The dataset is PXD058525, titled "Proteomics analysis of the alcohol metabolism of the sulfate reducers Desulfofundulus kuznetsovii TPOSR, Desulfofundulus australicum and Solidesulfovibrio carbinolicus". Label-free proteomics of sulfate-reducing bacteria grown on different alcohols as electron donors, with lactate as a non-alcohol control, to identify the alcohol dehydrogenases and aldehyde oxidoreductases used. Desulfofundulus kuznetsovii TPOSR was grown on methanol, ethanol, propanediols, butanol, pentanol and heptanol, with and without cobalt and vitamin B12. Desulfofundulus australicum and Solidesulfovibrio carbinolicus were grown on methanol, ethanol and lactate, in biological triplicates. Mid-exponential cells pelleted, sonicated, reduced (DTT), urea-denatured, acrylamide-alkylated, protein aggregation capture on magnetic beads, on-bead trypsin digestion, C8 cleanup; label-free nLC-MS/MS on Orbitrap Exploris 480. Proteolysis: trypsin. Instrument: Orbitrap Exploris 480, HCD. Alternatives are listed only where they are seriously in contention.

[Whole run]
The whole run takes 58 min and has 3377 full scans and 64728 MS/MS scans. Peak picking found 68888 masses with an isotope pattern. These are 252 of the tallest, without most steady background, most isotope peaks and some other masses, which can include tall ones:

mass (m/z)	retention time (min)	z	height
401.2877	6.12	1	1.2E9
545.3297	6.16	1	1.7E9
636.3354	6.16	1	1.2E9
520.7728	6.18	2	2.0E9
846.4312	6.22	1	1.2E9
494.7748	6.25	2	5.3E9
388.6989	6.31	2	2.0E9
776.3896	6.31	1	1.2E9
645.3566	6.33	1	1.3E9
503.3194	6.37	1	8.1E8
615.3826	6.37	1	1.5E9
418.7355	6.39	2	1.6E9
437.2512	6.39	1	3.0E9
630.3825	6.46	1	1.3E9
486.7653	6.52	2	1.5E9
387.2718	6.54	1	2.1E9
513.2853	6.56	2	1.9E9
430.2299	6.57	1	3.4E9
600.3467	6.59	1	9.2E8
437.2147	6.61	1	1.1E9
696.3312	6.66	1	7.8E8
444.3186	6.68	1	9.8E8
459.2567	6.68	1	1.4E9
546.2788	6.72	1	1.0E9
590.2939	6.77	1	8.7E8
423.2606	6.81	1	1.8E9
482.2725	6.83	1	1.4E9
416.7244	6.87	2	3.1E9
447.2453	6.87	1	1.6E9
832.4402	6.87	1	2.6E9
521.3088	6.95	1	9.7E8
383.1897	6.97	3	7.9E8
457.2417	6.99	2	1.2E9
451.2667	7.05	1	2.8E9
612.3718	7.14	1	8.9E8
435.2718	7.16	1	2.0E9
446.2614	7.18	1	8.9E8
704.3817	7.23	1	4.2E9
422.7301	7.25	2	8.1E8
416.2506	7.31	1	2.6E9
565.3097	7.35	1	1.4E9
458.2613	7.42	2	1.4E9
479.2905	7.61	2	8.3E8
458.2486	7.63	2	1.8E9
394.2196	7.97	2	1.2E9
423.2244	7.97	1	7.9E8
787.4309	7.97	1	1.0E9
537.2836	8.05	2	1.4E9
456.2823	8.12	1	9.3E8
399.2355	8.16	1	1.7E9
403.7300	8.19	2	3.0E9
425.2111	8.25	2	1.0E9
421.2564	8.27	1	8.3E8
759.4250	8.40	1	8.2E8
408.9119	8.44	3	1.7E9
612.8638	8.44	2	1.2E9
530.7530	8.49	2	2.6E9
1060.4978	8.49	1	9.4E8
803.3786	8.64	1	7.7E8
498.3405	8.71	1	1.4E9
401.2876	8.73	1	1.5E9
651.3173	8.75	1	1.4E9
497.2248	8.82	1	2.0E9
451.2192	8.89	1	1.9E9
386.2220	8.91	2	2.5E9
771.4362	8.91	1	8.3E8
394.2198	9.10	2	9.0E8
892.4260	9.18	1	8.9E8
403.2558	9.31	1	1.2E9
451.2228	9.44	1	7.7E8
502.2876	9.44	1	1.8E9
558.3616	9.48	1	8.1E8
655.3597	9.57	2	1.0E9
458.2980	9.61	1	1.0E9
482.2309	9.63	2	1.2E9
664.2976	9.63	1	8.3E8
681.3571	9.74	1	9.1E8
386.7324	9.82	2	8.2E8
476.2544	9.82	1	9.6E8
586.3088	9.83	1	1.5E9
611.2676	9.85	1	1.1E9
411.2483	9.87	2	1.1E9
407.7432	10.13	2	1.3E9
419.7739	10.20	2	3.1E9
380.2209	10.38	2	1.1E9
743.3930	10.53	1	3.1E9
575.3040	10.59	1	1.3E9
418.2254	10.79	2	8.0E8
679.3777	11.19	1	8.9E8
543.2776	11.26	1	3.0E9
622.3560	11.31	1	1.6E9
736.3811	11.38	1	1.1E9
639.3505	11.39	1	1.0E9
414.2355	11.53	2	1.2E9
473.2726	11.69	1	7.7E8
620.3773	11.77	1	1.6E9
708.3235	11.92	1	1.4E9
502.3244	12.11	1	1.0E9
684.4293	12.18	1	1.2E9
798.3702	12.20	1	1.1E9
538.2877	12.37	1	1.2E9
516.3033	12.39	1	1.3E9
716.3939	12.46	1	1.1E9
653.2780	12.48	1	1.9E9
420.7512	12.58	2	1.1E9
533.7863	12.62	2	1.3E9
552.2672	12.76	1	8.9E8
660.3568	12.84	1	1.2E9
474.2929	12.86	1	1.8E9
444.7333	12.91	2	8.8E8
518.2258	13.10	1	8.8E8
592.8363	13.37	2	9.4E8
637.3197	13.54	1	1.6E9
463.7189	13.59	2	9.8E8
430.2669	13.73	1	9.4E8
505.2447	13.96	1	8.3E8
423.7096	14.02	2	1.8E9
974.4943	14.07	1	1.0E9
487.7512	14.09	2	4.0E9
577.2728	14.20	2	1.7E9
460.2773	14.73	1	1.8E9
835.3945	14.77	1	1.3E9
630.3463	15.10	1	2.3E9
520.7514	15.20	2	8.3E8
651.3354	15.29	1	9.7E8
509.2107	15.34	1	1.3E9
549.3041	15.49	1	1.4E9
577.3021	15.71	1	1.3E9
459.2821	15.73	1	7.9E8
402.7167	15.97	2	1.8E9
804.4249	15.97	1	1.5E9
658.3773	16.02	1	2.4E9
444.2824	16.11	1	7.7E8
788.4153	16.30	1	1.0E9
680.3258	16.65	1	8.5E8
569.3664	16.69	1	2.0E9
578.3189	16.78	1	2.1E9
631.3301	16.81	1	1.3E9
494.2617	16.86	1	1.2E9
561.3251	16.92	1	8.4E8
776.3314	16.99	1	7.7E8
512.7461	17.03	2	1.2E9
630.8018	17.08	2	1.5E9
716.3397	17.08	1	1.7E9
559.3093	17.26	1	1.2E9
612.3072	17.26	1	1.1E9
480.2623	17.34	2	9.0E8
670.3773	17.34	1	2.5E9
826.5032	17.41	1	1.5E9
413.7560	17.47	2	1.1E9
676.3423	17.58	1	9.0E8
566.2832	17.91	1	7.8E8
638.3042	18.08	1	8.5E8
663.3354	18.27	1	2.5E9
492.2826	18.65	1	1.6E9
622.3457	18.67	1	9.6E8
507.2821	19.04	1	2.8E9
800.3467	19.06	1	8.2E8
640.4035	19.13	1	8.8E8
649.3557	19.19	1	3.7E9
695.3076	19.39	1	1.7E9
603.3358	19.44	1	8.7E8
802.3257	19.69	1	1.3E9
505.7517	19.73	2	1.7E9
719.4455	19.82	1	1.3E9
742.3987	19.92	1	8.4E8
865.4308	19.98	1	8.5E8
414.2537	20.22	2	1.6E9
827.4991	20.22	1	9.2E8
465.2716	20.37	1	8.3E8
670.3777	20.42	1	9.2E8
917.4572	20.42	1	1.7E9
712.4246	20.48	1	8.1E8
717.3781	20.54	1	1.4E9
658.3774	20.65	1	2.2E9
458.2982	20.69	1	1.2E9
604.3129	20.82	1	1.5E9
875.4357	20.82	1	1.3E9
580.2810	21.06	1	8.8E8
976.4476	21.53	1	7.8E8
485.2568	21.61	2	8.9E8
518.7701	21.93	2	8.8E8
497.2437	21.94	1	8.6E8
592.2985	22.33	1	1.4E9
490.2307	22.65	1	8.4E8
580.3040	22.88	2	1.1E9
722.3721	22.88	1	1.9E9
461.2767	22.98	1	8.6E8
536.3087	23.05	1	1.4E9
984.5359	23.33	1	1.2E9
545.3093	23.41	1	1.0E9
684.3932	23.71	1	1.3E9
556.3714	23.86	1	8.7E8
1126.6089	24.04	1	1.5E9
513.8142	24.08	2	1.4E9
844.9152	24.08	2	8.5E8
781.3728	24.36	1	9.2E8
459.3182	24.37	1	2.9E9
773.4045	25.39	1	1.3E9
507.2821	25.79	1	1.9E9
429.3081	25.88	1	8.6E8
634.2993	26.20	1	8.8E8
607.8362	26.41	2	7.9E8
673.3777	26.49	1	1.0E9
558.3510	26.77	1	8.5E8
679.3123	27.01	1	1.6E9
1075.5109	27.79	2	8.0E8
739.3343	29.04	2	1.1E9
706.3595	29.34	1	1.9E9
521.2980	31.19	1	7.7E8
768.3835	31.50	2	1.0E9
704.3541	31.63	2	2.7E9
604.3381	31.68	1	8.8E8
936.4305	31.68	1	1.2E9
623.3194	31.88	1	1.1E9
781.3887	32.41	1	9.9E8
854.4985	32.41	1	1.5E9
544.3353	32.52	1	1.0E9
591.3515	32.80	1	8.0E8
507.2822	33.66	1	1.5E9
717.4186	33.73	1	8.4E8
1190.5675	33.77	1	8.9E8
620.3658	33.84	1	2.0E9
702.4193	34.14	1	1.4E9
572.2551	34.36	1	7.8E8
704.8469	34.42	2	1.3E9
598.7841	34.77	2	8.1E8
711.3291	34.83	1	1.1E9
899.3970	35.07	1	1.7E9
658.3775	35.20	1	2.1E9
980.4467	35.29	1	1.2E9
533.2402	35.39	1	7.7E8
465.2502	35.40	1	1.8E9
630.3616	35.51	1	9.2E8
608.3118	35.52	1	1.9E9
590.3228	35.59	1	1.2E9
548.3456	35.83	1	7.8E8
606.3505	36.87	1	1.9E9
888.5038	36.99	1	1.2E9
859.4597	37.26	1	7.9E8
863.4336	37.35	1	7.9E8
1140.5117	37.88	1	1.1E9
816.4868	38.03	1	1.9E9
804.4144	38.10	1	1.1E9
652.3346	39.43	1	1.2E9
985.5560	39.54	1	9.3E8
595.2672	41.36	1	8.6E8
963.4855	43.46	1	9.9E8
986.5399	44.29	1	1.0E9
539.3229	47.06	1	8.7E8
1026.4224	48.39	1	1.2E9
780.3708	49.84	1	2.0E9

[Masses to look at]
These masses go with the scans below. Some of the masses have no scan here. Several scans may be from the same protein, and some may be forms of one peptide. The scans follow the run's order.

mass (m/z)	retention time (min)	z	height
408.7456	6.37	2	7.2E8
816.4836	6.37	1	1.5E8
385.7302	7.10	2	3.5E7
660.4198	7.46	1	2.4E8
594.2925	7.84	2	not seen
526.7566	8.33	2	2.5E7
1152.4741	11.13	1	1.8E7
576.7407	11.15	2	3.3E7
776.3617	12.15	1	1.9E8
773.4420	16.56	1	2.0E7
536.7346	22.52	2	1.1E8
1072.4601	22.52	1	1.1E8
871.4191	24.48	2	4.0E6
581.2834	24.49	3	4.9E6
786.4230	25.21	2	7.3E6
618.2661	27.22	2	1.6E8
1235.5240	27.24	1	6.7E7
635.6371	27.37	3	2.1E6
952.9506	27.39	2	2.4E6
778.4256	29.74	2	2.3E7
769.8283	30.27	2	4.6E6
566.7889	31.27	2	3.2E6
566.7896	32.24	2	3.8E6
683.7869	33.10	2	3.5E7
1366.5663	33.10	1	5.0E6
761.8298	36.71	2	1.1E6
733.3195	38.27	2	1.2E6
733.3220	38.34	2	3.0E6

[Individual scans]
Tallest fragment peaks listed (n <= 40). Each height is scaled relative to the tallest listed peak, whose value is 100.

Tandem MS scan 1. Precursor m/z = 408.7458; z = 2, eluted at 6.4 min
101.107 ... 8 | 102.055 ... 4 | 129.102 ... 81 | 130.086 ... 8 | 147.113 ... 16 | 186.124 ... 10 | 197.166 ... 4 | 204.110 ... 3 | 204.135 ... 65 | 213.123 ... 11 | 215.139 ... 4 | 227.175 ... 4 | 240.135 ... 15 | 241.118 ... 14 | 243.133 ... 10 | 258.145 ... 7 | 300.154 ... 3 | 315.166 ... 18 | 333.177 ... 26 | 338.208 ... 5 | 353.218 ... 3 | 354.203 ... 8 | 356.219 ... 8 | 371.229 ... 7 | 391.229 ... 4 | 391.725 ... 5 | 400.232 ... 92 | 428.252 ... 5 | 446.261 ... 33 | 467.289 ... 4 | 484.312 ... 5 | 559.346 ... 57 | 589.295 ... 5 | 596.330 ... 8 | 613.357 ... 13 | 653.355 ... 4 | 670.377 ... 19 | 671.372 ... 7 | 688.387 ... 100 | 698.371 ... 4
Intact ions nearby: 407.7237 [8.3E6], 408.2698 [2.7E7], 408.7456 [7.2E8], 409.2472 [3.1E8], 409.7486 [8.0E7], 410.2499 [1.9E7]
Fragment assignments: {"101.107": "a1", "102.055": "immonium E", "129.102": "y1-18", "130.086": "y1-17", "147.113": "y1", "186.124": "y2-18", "204.135": "y2", "215.139": "internal EI-28", "227.175": "internal IL", "240.135": "b2-18", "241.118": "b2-17", "243.133": "internal EI", "258.145": "b2", "300.154": "internal LEG", "315.166": "y3-18", "333.177": "y3", "338.208": "internal EIL-18", "353.218": "b3-18", "354.203": "b3-17", "356.219": "internal EIL", "371.229": "b3", "400.232": "precursor-17(2+)", "428.252": "y4-18", "446.261": "y4", "467.289": "b4-17", "484.312": "b4", "559.346": "y5", "596.330": "b5-17", "613.357": "b5", "653.355": "b6-17", "670.377": "b6", "688.387": "y6"}
Likeliest peptide: KEILEGK
Confidence: very high
Close rivals: n/a

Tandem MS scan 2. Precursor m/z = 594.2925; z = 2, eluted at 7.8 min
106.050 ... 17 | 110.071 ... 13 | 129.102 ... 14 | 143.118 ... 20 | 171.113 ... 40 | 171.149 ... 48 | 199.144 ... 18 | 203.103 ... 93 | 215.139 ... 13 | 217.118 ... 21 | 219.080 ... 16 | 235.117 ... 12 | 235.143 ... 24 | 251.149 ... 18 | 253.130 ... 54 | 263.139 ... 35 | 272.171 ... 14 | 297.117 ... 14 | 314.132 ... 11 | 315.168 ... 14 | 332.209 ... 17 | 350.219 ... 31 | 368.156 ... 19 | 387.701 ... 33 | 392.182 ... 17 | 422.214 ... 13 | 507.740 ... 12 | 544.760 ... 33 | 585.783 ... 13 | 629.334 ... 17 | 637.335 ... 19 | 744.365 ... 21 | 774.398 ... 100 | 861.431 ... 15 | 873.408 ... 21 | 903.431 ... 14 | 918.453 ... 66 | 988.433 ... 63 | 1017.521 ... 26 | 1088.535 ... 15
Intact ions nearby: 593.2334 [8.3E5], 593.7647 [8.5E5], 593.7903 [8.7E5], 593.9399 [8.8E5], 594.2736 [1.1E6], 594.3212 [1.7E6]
Fragment assignments: {"110.071": "immonium H", "129.102": "a2", "387.701": "y6(2+)", "392.182": "internal YEV", "507.740": "y8-17(2+)", "544.760": "y9(2+)", "585.783": "precursor-17(2+)", "637.335": "y5", "774.398": "y6", "903.431": "y7", "1088.535": "y9"}
Likeliest peptide: VGQEHYEVAR
Confidence: moderate
Close rivals: n/a

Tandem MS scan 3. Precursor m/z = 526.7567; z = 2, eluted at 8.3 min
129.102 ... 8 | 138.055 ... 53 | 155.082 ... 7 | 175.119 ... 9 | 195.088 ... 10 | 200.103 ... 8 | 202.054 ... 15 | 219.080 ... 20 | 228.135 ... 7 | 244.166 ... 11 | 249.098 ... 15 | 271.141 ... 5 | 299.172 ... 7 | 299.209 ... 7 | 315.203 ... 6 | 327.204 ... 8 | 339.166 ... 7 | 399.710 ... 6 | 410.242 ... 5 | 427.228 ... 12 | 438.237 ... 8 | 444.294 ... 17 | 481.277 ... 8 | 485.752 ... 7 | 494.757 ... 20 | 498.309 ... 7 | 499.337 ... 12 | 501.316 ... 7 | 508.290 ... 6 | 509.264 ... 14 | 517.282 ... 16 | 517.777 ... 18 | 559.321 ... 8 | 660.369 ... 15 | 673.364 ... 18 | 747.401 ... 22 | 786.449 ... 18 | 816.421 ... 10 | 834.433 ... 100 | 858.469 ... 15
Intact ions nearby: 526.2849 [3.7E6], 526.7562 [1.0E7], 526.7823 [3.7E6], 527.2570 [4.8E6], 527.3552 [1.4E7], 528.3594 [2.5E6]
Fragment assignments: {"155.082": "b2-64", "175.119": "y1", "219.080": "b2", "444.294": "y4", "494.757": "precursor-64(2+)", "559.321": "y5", "660.369": "y6", "747.401": "y7", "816.421": "y8-18", "834.433": "y8"}
Likeliest peptide: AM[Oxidation]SSTDGLVR
Confidence: very high
Close rivals: n/a

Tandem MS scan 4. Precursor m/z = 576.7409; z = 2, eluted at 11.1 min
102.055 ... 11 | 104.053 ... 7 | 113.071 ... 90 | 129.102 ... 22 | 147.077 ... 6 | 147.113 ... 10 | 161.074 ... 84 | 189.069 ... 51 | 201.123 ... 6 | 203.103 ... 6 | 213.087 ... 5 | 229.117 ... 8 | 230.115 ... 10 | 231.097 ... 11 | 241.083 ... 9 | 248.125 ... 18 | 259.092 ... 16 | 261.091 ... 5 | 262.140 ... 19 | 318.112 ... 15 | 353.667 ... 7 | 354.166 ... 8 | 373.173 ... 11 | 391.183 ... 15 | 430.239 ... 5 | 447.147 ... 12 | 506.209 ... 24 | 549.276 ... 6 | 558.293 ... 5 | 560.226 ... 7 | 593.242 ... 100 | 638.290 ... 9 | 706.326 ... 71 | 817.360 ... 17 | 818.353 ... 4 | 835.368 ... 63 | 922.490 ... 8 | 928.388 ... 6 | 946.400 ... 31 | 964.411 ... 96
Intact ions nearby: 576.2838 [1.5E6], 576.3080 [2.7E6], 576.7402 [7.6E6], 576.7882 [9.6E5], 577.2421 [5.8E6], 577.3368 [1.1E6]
Fragment assignments: {"102.055": "immonium E", "104.053": "immonium M", "129.102": "y1-18", "147.113": "y1", "161.074": "a2", "189.069": "b2", "201.123": "internal LS", "231.097": "internal EE-28", "241.083": "internal EE-18", "259.092": "internal EE", "261.091": "internal ME", "262.140": "y2", "318.112": "b3", "353.667": "y6(2+)", "373.173": "y3-18", "391.183": "y3", "506.209": "y4", "593.242": "y5", "706.326": "y6", "817.360": "y7-18", "835.368": "y7", "946.400": "y8-18", "964.411": "y8"}
Likeliest peptide: GMEELSDEDK
Confidence: very high
Close rivals: n/a

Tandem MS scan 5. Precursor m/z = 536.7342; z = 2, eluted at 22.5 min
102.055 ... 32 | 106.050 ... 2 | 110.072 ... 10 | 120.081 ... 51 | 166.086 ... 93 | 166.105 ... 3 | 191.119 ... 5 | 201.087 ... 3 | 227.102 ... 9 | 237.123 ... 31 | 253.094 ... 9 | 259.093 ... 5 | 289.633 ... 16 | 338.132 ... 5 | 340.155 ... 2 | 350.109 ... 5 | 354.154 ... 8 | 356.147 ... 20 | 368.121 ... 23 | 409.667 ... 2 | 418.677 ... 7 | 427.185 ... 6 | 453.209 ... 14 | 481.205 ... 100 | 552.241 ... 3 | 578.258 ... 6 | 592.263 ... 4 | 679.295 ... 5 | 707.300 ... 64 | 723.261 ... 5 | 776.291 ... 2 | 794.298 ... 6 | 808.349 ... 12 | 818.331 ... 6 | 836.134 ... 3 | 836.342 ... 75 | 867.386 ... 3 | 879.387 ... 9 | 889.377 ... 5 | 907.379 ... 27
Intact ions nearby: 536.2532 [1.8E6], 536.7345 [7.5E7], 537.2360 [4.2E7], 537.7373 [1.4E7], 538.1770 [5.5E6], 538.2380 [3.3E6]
Fragment assignments: {"102.055": "immonium E", "110.072": "immonium H", "120.081": "immonium F", "166.086": "y1", "201.087": "internal EA", "227.102": "internal PE", "237.123": "y2", "253.094": "b2", "259.093": "internal EE", "289.633": "b5(2+)", "338.132": "internal PEE-18", "350.109": "b3-18", "354.154": "b6(2+)", "356.147": "internal PEE", "368.121": "b3", "409.667": "b7-18(2+)", "418.677": "b7(2+)", "427.185": "internal PEEA", "453.209": "a4", "481.205": "b4", "578.258": "b5", "592.263": "y5", "707.300": "b6", "808.349": "a7", "818.331": "b7-18", "836.342": "b7", "879.387": "a8", "889.377": "b8-18", "907.379": "b8"}
Likeliest peptide: HDDLPEEAF
Confidence: very high
Close rivals: n/a

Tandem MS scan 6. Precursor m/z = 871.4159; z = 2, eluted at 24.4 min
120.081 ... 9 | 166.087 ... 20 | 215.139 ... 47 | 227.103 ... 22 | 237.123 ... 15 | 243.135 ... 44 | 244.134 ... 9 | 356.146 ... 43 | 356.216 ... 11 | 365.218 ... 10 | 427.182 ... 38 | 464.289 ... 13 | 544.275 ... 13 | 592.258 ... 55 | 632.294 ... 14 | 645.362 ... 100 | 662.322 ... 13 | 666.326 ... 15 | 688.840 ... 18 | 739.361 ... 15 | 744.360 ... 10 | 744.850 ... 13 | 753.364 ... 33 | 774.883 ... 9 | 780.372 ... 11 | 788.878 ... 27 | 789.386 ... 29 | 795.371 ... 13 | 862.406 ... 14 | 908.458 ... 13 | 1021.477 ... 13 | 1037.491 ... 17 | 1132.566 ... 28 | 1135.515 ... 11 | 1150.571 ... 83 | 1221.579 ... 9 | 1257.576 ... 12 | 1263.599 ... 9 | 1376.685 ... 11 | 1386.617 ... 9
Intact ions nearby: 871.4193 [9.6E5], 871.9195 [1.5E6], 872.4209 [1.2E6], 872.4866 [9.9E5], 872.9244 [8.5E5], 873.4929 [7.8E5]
Relative to scan 5, the neutral mass is about 669.36 Da heavier. The peaks in common include scan 5's y1, y2 and y5. Moved by the same mass, divided by the ion's charge: scan 5's b3 to 1037.491 (b9 here), b4 to 1150.571 (b10 here), b6(2+) to 688.840 (b12(2+) here), b7(2+) to 753.364 (b13(2+) here).
Fragment assignments: {"120.081": "immonium F", "166.087": "y1", "215.139": "a2", "227.103": "internal PE", "237.123": "y2", "243.135": "b2", "356.146": "internal PEE", "356.216": "b3", "427.182": "internal PEEA", "592.258": "y5", "688.840": "b12(2+)", "744.360": "b13-18(2+)", "744.850": "b13-17(2+)", "753.364": "b13(2+)", "780.372": "b14-17(2+)", "788.878": "b14(2+)", "789.386": "b14(2+) 13C", "862.406": "precursor-18(2+)", "1037.491": "b9", "1132.566": "b10-18", "1150.571": "b10", "1257.576": "y11", "1386.617": "y12"}
Likeliest peptide: EILEGKHDDLPEEAF
Confidence: very high
Close rivals: n/a

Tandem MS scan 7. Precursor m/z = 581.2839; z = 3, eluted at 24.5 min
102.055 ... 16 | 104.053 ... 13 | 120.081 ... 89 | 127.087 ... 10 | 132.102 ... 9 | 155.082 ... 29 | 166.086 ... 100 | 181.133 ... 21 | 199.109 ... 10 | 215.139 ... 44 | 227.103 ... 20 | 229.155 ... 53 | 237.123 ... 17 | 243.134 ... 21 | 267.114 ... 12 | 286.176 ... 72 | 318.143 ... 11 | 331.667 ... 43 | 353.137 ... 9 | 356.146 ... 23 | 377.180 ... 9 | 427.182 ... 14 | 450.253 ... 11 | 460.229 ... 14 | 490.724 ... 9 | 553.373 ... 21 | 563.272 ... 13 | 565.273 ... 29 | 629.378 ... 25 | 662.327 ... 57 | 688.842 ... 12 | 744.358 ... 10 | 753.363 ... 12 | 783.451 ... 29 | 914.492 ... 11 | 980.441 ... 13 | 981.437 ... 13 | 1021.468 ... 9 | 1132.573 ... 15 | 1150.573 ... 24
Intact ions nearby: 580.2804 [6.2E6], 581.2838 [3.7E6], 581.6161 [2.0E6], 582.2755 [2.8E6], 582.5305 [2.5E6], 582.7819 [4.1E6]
Same neutral mass as scan 6, in a different charge state and at about the same time. Shared peaks include scan 6's b2, b10, b12(2+), b13(2+), y1 and y2.
Fragment assignments: {"102.055": "a1", "120.081": "immonium F", "166.086": "y1", "215.139": "a2", "237.123": "y2", "243.134": "b2", "356.146": "internal PEE", "427.182": "internal PEEA", "688.842": "b12(2+)", "744.358": "b13-18(2+)", "753.363": "b13(2+)", "1132.573": "b10-18", "1150.573": "b10"}
Likeliest peptide: EILEGKHDDLPEEAF
Confidence: moderate
Close rivals: n/a

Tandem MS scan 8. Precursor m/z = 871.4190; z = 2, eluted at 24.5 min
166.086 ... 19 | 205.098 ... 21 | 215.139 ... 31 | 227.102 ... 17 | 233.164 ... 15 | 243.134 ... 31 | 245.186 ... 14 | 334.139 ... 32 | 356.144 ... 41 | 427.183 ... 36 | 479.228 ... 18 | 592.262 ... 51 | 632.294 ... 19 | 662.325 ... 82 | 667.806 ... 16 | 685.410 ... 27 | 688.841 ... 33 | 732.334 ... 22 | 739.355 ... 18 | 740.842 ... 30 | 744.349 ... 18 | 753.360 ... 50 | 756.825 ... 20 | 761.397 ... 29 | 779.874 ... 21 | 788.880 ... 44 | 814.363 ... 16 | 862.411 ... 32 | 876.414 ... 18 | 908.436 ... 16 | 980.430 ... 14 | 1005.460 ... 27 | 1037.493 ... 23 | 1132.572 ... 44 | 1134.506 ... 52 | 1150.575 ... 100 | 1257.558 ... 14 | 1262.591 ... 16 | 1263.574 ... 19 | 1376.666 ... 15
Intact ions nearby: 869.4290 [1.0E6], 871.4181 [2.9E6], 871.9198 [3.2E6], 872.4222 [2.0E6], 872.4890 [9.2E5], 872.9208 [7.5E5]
The same precursor as scan 6 and at about the same time. Shared peaks include that scan's b2, b9, b10, b12(2+), b13(2+), b14(2+), y1 and y5.
Fragment assignments: {"166.086": "y1", "215.139": "a2", "227.102": "internal PE", "243.134": "b2", "356.144": "internal PEE", "427.183": "internal PEEA", "592.262": "y5", "688.841": "b12(2+)", "744.349": "b13-18(2+)", "753.360": "b13(2+)", "779.874": "b14-18(2+)", "788.880": "b14(2+)", "862.411": "precursor-18(2+)", "1037.493": "b9", "1132.572": "b10-18", "1150.575": "b10", "1376.666": "b12"}
Likeliest peptide: EILEGKHDDLPEEAF
Confidence: very high
Close rivals: n/a

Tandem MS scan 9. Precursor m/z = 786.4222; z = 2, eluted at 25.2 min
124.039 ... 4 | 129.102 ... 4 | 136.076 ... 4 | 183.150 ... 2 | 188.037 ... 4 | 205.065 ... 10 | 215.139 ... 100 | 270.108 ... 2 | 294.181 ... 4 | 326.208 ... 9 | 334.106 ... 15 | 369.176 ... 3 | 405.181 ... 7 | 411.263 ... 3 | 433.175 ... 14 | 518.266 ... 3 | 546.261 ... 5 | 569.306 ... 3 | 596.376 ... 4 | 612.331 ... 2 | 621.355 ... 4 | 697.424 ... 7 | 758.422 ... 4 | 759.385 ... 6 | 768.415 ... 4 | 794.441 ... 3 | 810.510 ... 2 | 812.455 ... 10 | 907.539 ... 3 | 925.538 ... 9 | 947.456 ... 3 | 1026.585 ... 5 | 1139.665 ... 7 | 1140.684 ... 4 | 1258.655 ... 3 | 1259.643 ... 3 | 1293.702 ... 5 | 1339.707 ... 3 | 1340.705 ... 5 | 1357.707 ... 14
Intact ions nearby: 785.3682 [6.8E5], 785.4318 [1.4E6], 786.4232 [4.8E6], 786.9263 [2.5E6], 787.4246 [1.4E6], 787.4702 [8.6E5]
Fragment assignments: {"205.065": "b2", "215.139": "y2", "270.108": "b3-64", "334.106": "b3", "369.176": "b4-64", "405.181": "a4", "411.263": "internal PITV", "433.175": "b4", "518.266": "a5", "546.261": "b5", "810.510": "y8", "947.456": "b9", "1026.585": "y10", "1139.665": "y11", "1293.702": "b13-64", "1339.707": "b13-18", "1340.705": "b13-18 13C", "1357.707": "b13"}
Likeliest peptide: GM[Oxidation]EVIDTGKPITVPV
Confidence: high
Close rivals: n/a

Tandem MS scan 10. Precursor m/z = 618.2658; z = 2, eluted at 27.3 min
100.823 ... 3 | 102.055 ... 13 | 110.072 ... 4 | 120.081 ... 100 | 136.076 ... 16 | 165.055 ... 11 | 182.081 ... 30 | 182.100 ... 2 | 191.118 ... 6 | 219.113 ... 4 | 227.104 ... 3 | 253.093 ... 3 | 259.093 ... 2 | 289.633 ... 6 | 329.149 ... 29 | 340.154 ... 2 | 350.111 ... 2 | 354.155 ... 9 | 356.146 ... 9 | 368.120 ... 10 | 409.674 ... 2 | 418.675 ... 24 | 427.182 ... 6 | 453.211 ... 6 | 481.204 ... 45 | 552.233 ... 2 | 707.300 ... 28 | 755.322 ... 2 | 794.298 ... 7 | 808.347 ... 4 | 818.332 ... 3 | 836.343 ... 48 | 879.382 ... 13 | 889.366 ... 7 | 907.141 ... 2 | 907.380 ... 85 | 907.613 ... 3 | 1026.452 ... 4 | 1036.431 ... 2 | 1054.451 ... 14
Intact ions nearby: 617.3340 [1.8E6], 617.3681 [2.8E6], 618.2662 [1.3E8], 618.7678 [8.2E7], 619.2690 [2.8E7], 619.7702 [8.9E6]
Compared with scan 5, this peptide measures about 163.06 Da heavier. The peaks in common include scan 5's b3, b4, b5(2+), b6, b6(2+), b7, b7(2+) and b8. Shifted by that mass: scan 5's y1 to 329.149 (y2 here), y5 to 755.322 (y6 here).
Fragment assignments: {"102.055": "immonium E", "110.072": "immonium H", "120.081": "immonium F", "136.076": "immonium Y", "182.081": "y1", "191.118": "internal AF-28", "219.113": "internal AF", "227.104": "internal PE", "253.093": "b2", "259.093": "internal EE", "289.633": "b5(2+)", "329.149": "y2", "350.111": "b3-18", "354.155": "b6(2+)", "356.146": "internal PEE", "368.120": "b3", "409.674": "b7-18(2+)", "418.675": "b7(2+)", "427.182": "internal PEEA", "453.211": "a4", "481.204": "b4", "707.300": "b6", "755.322": "y6", "808.347": "a7", "818.332": "b7-18", "836.343": "b7", "879.382": "a8", "889.366": "b8-18", "907.380": "b8", "1026.452": "a9", "1036.431": "b9-18", "1054.451": "b9"}
Likeliest peptide: HDDLPEEAFY
Confidence: very high
Close rivals: n/a

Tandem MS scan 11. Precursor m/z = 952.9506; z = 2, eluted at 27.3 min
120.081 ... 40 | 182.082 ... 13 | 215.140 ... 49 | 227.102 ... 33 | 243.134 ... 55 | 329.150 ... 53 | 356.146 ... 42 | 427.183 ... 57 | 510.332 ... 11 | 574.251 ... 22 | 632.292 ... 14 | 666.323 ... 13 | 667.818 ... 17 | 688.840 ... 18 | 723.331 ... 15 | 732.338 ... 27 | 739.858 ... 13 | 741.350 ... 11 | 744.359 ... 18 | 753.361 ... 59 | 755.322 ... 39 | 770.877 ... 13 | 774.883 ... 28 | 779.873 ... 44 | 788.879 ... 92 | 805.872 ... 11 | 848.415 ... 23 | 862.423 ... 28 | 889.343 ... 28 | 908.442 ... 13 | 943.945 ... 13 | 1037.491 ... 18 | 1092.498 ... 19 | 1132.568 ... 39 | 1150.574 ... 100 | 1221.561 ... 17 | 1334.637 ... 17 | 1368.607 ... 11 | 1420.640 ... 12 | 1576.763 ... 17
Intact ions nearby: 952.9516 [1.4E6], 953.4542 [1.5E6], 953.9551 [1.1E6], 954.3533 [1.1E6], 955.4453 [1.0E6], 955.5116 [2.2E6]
Against scan 8, the neutral mass is about 163.06 Da heavier. Shared peaks include that scan's b2, b9, b10, b12(2+), b13(2+) and b14(2+). Moved by the same mass: that scan's y1 to 329.150 (y2 here), y5 to 755.322 (y6 here).
Fragment assignments: {"120.081": "immonium F", "182.082": "y1", "215.140": "a2", "227.102": "internal PE", "243.134": "b2", "329.150": "y2", "356.146": "internal PEE", "427.183": "internal PEEA", "574.251": "internal PEEAF", "688.840": "b12(2+)", "744.359": "b13-18(2+)", "753.361": "b13(2+)", "755.322": "y6", "779.873": "b14-18(2+)", "788.879": "b14(2+)", "943.945": "precursor-18(2+)", "1037.491": "b9", "1132.568": "b10-18", "1150.574": "b10", "1420.640": "y12", "1576.763": "b14"}
Likeliest peptide: EILEGKHDDLPEEAFY
Confidence: very high
Close rivals: n/a

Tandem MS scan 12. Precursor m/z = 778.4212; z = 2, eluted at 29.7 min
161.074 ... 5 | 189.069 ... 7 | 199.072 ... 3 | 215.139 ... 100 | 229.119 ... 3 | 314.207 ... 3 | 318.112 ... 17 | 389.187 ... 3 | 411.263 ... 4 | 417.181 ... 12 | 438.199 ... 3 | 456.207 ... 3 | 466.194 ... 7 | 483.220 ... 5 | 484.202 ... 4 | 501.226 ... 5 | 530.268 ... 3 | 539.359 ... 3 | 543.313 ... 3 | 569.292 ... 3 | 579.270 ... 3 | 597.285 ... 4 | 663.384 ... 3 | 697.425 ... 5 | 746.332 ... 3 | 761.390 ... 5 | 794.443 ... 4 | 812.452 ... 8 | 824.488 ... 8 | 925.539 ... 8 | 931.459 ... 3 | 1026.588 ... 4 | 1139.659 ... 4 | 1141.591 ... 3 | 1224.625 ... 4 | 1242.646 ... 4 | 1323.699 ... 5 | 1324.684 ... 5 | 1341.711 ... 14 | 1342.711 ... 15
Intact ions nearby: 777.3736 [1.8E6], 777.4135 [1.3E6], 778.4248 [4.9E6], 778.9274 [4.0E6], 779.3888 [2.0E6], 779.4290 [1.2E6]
Relative to scan 9, the neutral mass is about 16.00 Da lighter. The peaks in common include that scan's y2, y10 and y11. Shifted by that mass: that scan's b3 to 318.112, b4 to 417.181, b5 to 530.268, b9 to 931.459, b13 to 1341.711.
Fragment assignments: {"161.074": "a2", "189.069": "b2", "215.139": "y2", "229.119": "internal EV", "314.207": "y3", "318.112": "b3", "389.187": "a4", "411.263": "internal PITV", "417.181": "b4", "530.268": "b5", "746.332": "b7", "931.459": "b9", "1026.588": "y10", "1139.659": "y11", "1141.591": "b11", "1224.625": "b12-18", "1242.646": "b12", "1323.699": "b13-18", "1324.684": "b13-17", "1341.711": "b13", "1342.711": "b13 13C"}
Likeliest peptide: GMEVIDTGKPITVPV
Confidence: high
Close rivals: n/a

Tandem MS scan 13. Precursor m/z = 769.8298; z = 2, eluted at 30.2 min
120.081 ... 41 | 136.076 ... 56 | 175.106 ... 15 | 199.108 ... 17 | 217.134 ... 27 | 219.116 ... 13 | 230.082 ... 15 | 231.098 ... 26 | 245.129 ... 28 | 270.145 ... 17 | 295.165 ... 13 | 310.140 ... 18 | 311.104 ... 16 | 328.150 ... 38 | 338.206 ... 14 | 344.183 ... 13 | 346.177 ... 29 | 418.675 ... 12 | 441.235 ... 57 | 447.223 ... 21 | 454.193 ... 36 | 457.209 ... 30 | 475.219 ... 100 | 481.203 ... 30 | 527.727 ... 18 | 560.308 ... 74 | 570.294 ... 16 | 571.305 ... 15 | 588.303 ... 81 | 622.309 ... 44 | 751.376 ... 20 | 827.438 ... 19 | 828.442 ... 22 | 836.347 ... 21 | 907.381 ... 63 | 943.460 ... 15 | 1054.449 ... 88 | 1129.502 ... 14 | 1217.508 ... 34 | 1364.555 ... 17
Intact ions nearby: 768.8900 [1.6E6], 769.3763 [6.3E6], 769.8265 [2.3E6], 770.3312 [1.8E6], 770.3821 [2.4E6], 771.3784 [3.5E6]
Compared with scan 10, this peptide measures about 303.13 Da heavier. The peaks in common include scan 10's b4, b7, b7(2+), b8 and b9.
Fragment assignments: {"120.081": "immonium F", "136.076": "immonium Y", "175.106": "y2", "418.675": "b7(2+)", "454.193": "b8(2+)", "481.203": "b4", "527.727": "b9(2+)", "836.347": "b7", "907.381": "b8", "1054.449": "b9", "1217.508": "b10", "1364.555": "b11"}
Likeliest peptide: HDDLPEEAFYM[Oxidation]VG
Confidence: very high
Close rivals: n/a

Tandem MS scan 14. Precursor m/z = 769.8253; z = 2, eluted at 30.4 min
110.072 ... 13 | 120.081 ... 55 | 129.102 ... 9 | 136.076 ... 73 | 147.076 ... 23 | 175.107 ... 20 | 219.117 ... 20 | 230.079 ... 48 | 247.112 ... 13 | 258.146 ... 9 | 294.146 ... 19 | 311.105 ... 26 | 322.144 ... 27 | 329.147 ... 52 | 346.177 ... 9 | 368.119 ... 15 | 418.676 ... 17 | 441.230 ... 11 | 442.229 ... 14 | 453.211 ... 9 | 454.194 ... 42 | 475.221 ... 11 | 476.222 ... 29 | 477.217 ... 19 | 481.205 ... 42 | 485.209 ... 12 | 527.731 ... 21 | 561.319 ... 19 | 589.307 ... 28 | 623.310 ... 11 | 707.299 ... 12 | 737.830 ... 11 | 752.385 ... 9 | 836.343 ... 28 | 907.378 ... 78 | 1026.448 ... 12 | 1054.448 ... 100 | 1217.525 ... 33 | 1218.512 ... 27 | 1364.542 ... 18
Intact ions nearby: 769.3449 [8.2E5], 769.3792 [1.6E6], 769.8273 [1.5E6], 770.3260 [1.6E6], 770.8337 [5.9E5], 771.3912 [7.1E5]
The same precursor as scan 13 and at about the same time. The peaks in common include scan 13's b7(2+), b8, b8(2+), b9, b9(2+), b10, b11 and y2.
Fragment assignments: {"110.072": "immonium H", "120.081": "immonium F", "136.076": "immonium Y", "175.107": "y2", "219.117": "internal M[Oxidation]V-28", "247.112": "internal M[Oxidation]V", "258.146": "y3-64", "311.105": "internal YM[Oxidation]", "322.144": "y3", "368.119": "b3", "418.676": "b7(2+)", "453.211": "a4", "454.194": "b8(2+)", "481.205": "b4", "485.209": "y4", "527.731": "b9(2+)", "707.299": "b6", "737.830": "precursor-64(2+)", "836.343": "b7", "907.378": "b8", "1026.448": "a9", "1054.448": "b9", "1217.525": "b10", "1364.542": "b11"}
Likeliest peptide: HDDLPEEAFYM[Oxidation]VG
Confidence: very high
Close rivals: n/a

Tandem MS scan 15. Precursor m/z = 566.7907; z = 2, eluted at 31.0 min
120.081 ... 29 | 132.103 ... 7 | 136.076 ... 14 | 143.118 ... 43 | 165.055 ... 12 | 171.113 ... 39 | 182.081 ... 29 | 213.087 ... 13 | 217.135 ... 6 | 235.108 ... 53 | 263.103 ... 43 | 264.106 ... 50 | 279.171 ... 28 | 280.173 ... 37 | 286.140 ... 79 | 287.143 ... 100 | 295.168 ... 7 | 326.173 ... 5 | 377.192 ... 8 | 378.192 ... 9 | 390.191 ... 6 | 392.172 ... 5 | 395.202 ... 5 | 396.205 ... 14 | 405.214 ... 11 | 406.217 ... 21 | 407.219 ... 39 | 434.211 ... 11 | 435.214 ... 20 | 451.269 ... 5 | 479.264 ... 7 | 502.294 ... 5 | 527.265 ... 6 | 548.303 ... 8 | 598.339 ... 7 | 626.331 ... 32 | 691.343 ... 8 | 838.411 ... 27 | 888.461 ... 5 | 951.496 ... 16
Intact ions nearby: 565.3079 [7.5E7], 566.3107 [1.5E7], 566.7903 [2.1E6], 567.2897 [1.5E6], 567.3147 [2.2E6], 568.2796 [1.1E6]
Fragment assignments: {"120.081": "immonium F", "136.076": "immonium Y", "182.081": "y1", "217.135": "a2", "295.168": "y2", "527.265": "b5", "598.339": "a6", "626.331": "b6", "838.411": "b8", "951.496": "b9"}
Likeliest peptide: FPPGQVPDIY
Confidence: very high
Close rivals: n/a

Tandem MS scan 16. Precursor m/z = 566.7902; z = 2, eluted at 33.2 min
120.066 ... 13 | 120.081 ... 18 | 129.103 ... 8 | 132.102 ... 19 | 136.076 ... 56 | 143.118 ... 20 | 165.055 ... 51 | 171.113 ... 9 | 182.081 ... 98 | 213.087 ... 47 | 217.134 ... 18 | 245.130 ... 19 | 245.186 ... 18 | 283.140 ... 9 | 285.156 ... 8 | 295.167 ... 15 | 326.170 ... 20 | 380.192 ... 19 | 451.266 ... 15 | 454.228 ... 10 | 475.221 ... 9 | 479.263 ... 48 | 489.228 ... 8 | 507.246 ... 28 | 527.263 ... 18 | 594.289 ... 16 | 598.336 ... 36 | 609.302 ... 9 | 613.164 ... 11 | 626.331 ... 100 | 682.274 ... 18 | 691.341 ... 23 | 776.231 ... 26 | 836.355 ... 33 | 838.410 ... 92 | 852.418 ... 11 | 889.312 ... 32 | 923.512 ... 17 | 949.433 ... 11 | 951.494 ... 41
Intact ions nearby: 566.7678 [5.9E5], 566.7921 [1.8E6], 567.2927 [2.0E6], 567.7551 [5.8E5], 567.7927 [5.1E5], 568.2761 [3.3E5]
Same precursor as scan 15, but 2 min later. Shared peaks include scan 15's b5, b6, b8, b9, y1 and y2.
Fragment assignments: {"120.081": "immonium F", "136.076": "immonium Y", "182.081": "y1", "213.087": "internal PD", "217.134": "a2", "245.130": "b2", "283.140": "internal PGQ", "285.156": "internal GQV", "295.167": "y2", "326.170": "internal PDI", "380.192": "internal PPGQ", "479.263": "internal PPGQV", "507.246": "y4", "527.263": "b5", "594.289": "internal PGQVPD", "598.336": "a6", "609.302": "b6-17", "626.331": "b6", "838.410": "b8", "951.494": "b9"}
Likeliest peptide: FPPGQVPDIY
Confidence: very high
Close rivals: n/a

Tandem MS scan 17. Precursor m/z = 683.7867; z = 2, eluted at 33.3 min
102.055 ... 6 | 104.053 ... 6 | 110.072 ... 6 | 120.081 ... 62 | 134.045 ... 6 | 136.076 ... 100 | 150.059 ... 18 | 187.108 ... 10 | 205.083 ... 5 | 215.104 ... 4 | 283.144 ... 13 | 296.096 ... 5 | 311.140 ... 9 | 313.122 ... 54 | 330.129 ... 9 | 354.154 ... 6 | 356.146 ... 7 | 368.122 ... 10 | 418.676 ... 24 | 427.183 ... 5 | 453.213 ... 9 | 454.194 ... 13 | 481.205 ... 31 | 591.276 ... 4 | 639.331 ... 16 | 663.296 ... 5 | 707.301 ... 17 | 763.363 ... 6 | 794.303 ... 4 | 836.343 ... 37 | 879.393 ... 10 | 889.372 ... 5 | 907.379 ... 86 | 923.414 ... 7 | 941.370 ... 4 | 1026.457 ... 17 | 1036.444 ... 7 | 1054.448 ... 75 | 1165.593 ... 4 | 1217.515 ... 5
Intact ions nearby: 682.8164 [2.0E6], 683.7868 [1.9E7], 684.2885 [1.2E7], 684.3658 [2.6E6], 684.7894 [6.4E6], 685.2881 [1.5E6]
Relative to scan 10, this peptide measures about 131.04 Da heavier. Shared peaks include scan 10's b3, b4, b6, b6(2+), b7, b7(2+), b8 and b9. Shifted by that mass: scan 10's y1 to 313.122 (y2 here).
Fragment assignments: {"102.055": "immonium E", "104.053": "immonium M", "110.072": "immonium H", "120.081": "immonium F", "136.076": "immonium Y", "150.059": "y1", "283.144": "internal FY-28", "311.140": "internal FY", "313.122": "y2", "330.129": "internal EEA", "354.154": "b6(2+)", "356.146": "internal PEE", "368.122": "b3", "418.676": "b7(2+)", "427.183": "internal PEEA", "453.213": "a4", "454.194": "b8(2+)", "481.205": "b4", "707.301": "b6", "836.343": "b7", "889.372": "b8-18", "907.379": "b8", "1026.457": "a9", "1036.444": "b9-18", "1054.448": "b9", "1217.515": "b10"}
Likeliest peptide: HDDLPEEAFYM
Confidence: very high
Close rivals: n/a

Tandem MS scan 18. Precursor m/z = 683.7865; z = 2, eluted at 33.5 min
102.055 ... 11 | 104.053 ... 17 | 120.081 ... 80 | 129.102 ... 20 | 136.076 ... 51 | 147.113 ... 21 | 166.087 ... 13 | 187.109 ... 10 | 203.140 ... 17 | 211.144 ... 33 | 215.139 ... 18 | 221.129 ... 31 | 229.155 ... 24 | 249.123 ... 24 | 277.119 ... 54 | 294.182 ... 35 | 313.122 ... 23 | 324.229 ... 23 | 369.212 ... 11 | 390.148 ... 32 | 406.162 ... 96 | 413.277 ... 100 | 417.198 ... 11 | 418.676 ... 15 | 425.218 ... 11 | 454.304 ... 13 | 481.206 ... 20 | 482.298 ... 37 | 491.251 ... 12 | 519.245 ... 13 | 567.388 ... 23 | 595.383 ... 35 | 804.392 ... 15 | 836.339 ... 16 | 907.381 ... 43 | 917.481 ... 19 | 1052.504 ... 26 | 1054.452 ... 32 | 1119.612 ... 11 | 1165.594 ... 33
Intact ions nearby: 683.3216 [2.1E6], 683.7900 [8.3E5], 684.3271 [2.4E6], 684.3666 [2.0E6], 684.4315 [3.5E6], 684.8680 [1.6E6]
Same precursor as scan 17 and at about the same time. The peaks in common include scan 17's b4, b7, b7(2+), b8, b9 and y2.
Fragment assignments: {"102.055": "immonium E", "104.053": "immonium M", "120.081": "immonium F", "136.076": "immonium Y", "313.122": "y2", "418.676": "b7(2+)", "481.206": "b4", "836.339": "b7", "907.381": "b8", "1054.452": "b9"}
Likeliest peptide: HDDLPEEAFYM
Confidence: moderate
Close rivals: n/a

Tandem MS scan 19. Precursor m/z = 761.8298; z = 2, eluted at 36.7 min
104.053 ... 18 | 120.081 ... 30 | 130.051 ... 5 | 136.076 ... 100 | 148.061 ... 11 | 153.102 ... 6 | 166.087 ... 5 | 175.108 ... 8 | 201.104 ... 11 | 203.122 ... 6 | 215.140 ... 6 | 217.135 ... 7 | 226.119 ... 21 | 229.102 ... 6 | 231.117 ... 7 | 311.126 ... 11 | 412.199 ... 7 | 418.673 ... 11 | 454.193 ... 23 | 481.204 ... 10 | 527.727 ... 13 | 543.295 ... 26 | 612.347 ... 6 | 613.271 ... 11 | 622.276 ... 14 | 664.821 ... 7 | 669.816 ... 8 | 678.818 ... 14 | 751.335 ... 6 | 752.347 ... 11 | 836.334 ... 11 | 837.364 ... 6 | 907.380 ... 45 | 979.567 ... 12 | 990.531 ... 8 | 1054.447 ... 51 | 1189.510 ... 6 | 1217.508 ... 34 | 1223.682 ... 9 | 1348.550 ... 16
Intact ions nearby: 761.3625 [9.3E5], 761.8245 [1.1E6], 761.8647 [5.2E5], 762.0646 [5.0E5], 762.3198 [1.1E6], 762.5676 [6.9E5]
Compared with scan 14, the neutral mass is about 15.99 Da lighter. The peaks in common include that scan's b7, b7(2+), b8, b8(2+), b9, b9(2+), b10 and y2. Moved by the same mass: scan 14's b11 to 1348.550.
Fragment assignments: {"104.053": "immonium M", "120.081": "immonium F", "136.076": "immonium Y", "175.108": "y2", "203.122": "internal MV-28", "231.117": "internal MV", "418.673": "b7(2+)", "454.193": "b8(2+)", "481.204": "b4", "527.727": "b9(2+)", "836.334": "b7", "907.380": "b8", "1054.447": "b9", "1189.510": "a10", "1217.508": "b10", "1348.550": "b11"}
Likeliest peptide: HDDLPEEAFYMVG
Confidence: very high
Close rivals: n/a

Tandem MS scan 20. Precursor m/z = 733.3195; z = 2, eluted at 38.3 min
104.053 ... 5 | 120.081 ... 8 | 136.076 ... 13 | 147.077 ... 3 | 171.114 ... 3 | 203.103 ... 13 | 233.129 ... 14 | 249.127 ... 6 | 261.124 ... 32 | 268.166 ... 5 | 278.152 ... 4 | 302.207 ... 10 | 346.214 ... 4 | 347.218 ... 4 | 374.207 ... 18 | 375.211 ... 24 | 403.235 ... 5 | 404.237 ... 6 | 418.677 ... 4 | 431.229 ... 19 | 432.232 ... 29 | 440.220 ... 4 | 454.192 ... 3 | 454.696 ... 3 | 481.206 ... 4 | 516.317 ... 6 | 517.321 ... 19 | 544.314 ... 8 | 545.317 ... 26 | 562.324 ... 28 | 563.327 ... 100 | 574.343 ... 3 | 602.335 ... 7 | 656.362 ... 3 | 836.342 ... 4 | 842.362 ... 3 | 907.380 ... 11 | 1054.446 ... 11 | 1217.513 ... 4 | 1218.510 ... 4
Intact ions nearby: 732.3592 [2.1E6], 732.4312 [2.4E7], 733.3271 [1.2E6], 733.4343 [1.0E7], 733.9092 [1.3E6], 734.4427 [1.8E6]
Compared with scan 19, the neutral mass is about 57.02 Da lighter. Shared peaks include scan 19's b4, b7, b7(2+), b8, b8(2+), b9 and b10.
Fragment assignments: {"104.053": "immonium M", "120.081": "immonium F", "136.076": "immonium Y", "249.127": "y2", "418.677": "b7(2+)", "454.192": "b8(2+)", "454.696": "b8(2+) 13C", "481.206": "b4", "836.342": "b7", "907.380": "b8", "1054.446": "b9", "1217.513": "b10", "1218.510": "b10 13C"}
Likeliest peptide: HDDLPEEAFYMV
Confidence: high
Close rivals: n/a

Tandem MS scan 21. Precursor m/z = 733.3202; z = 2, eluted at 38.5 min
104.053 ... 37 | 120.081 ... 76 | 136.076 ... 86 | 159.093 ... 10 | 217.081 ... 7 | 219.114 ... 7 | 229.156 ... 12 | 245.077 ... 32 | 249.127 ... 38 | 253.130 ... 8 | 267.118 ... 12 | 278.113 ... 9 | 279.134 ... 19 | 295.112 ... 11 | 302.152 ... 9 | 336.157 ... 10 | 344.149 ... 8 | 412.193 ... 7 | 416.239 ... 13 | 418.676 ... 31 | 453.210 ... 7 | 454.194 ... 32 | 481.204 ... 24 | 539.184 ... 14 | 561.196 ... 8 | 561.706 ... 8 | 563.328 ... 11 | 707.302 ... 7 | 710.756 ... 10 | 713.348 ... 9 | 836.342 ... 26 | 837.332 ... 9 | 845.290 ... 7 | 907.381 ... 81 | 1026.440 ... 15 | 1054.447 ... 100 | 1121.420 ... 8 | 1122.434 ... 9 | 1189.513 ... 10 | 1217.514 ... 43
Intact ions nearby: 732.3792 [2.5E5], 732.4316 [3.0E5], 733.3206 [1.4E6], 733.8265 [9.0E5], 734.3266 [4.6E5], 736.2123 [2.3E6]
The same precursor as scan 20 and at about the same time. Recurring here: scan 20's b4, b7, b7(2+), b8, b8(2+), b9, b10 and y2.
Fragment assignments: {"104.053": "immonium M", "120.081": "immonium F", "136.076": "immonium Y", "219.114": "internal AF", "249.127": "y2", "267.118": "internal YM-28", "295.112": "internal YM", "344.149": "internal DDL", "412.193": "y3", "418.676": "b7(2+)", "453.210": "a4", "454.194": "b8(2+)", "481.204": "b4", "707.302": "b6", "836.342": "b7", "907.381": "b8", "1054.447": "b9", "1189.513": "a10", "1217.514": "b10"}
Likeliest peptide: HDDLPEEAFYMV
Confidence: very high
Close rivals: n/a

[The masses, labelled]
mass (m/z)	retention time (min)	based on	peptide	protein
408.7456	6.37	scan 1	KEILEGK	atpD
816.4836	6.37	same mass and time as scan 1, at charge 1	KEILEGK	atpD
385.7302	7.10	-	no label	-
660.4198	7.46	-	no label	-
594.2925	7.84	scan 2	VGQEHYEVAR (uncertain)	atpD, if the peptide is right
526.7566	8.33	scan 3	AM[Oxidation]SSTDGLVR	atpD
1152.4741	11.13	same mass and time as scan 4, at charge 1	GMEELSDEDK	atpD
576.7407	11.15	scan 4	GMEELSDEDK	atpD
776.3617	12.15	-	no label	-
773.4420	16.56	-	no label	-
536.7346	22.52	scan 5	HDDLPEEAF	atpD
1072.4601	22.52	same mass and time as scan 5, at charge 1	HDDLPEEAF	atpD
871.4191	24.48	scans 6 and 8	EILEGKHDDLPEEAF	atpD
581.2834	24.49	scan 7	EILEGKHDDLPEEAF (uncertain)	atpD, if the peptide is right
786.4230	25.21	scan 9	GM[Oxidation]EVIDTGKPITVPV	atpD
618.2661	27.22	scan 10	HDDLPEEAFY	atpD
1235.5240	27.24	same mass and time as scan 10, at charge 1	HDDLPEEAFY	atpD
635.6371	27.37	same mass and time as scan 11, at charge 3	EILEGKHDDLPEEAFY	atpD
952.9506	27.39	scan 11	EILEGKHDDLPEEAFY	atpD
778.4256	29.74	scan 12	GMEVIDTGKPITVPV	atpD
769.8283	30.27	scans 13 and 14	HDDLPEEAFYM[Oxidation]VG	atpD
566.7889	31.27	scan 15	FPPGQVPDIY	atpD
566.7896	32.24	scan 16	FPPGQVPDIY	atpD
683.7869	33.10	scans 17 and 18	HDDLPEEAFYM	atpD
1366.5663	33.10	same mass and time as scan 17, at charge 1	HDDLPEEAFYM	atpD
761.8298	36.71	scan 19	HDDLPEEAFYMVG	atpD
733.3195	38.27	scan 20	HDDLPEEAFYMV	atpD
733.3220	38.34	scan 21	HDDLPEEAFYMV	atpD

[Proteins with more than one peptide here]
- Scans 1, 3, 4, 5, 6, 8, 9, 10, 11, 12, 13, 14, 15, 16, 17, 19, 20 and 21: 12 peptides of ATP synthase subunit beta (atpD, A0A1M6HP77, Desulfofundulus thermosubterraneus). These scans cover residues 18-27, 57-81, 381-390 and 431-450 of its 467 residues. Scans 2, 7 and 18 may belong here too.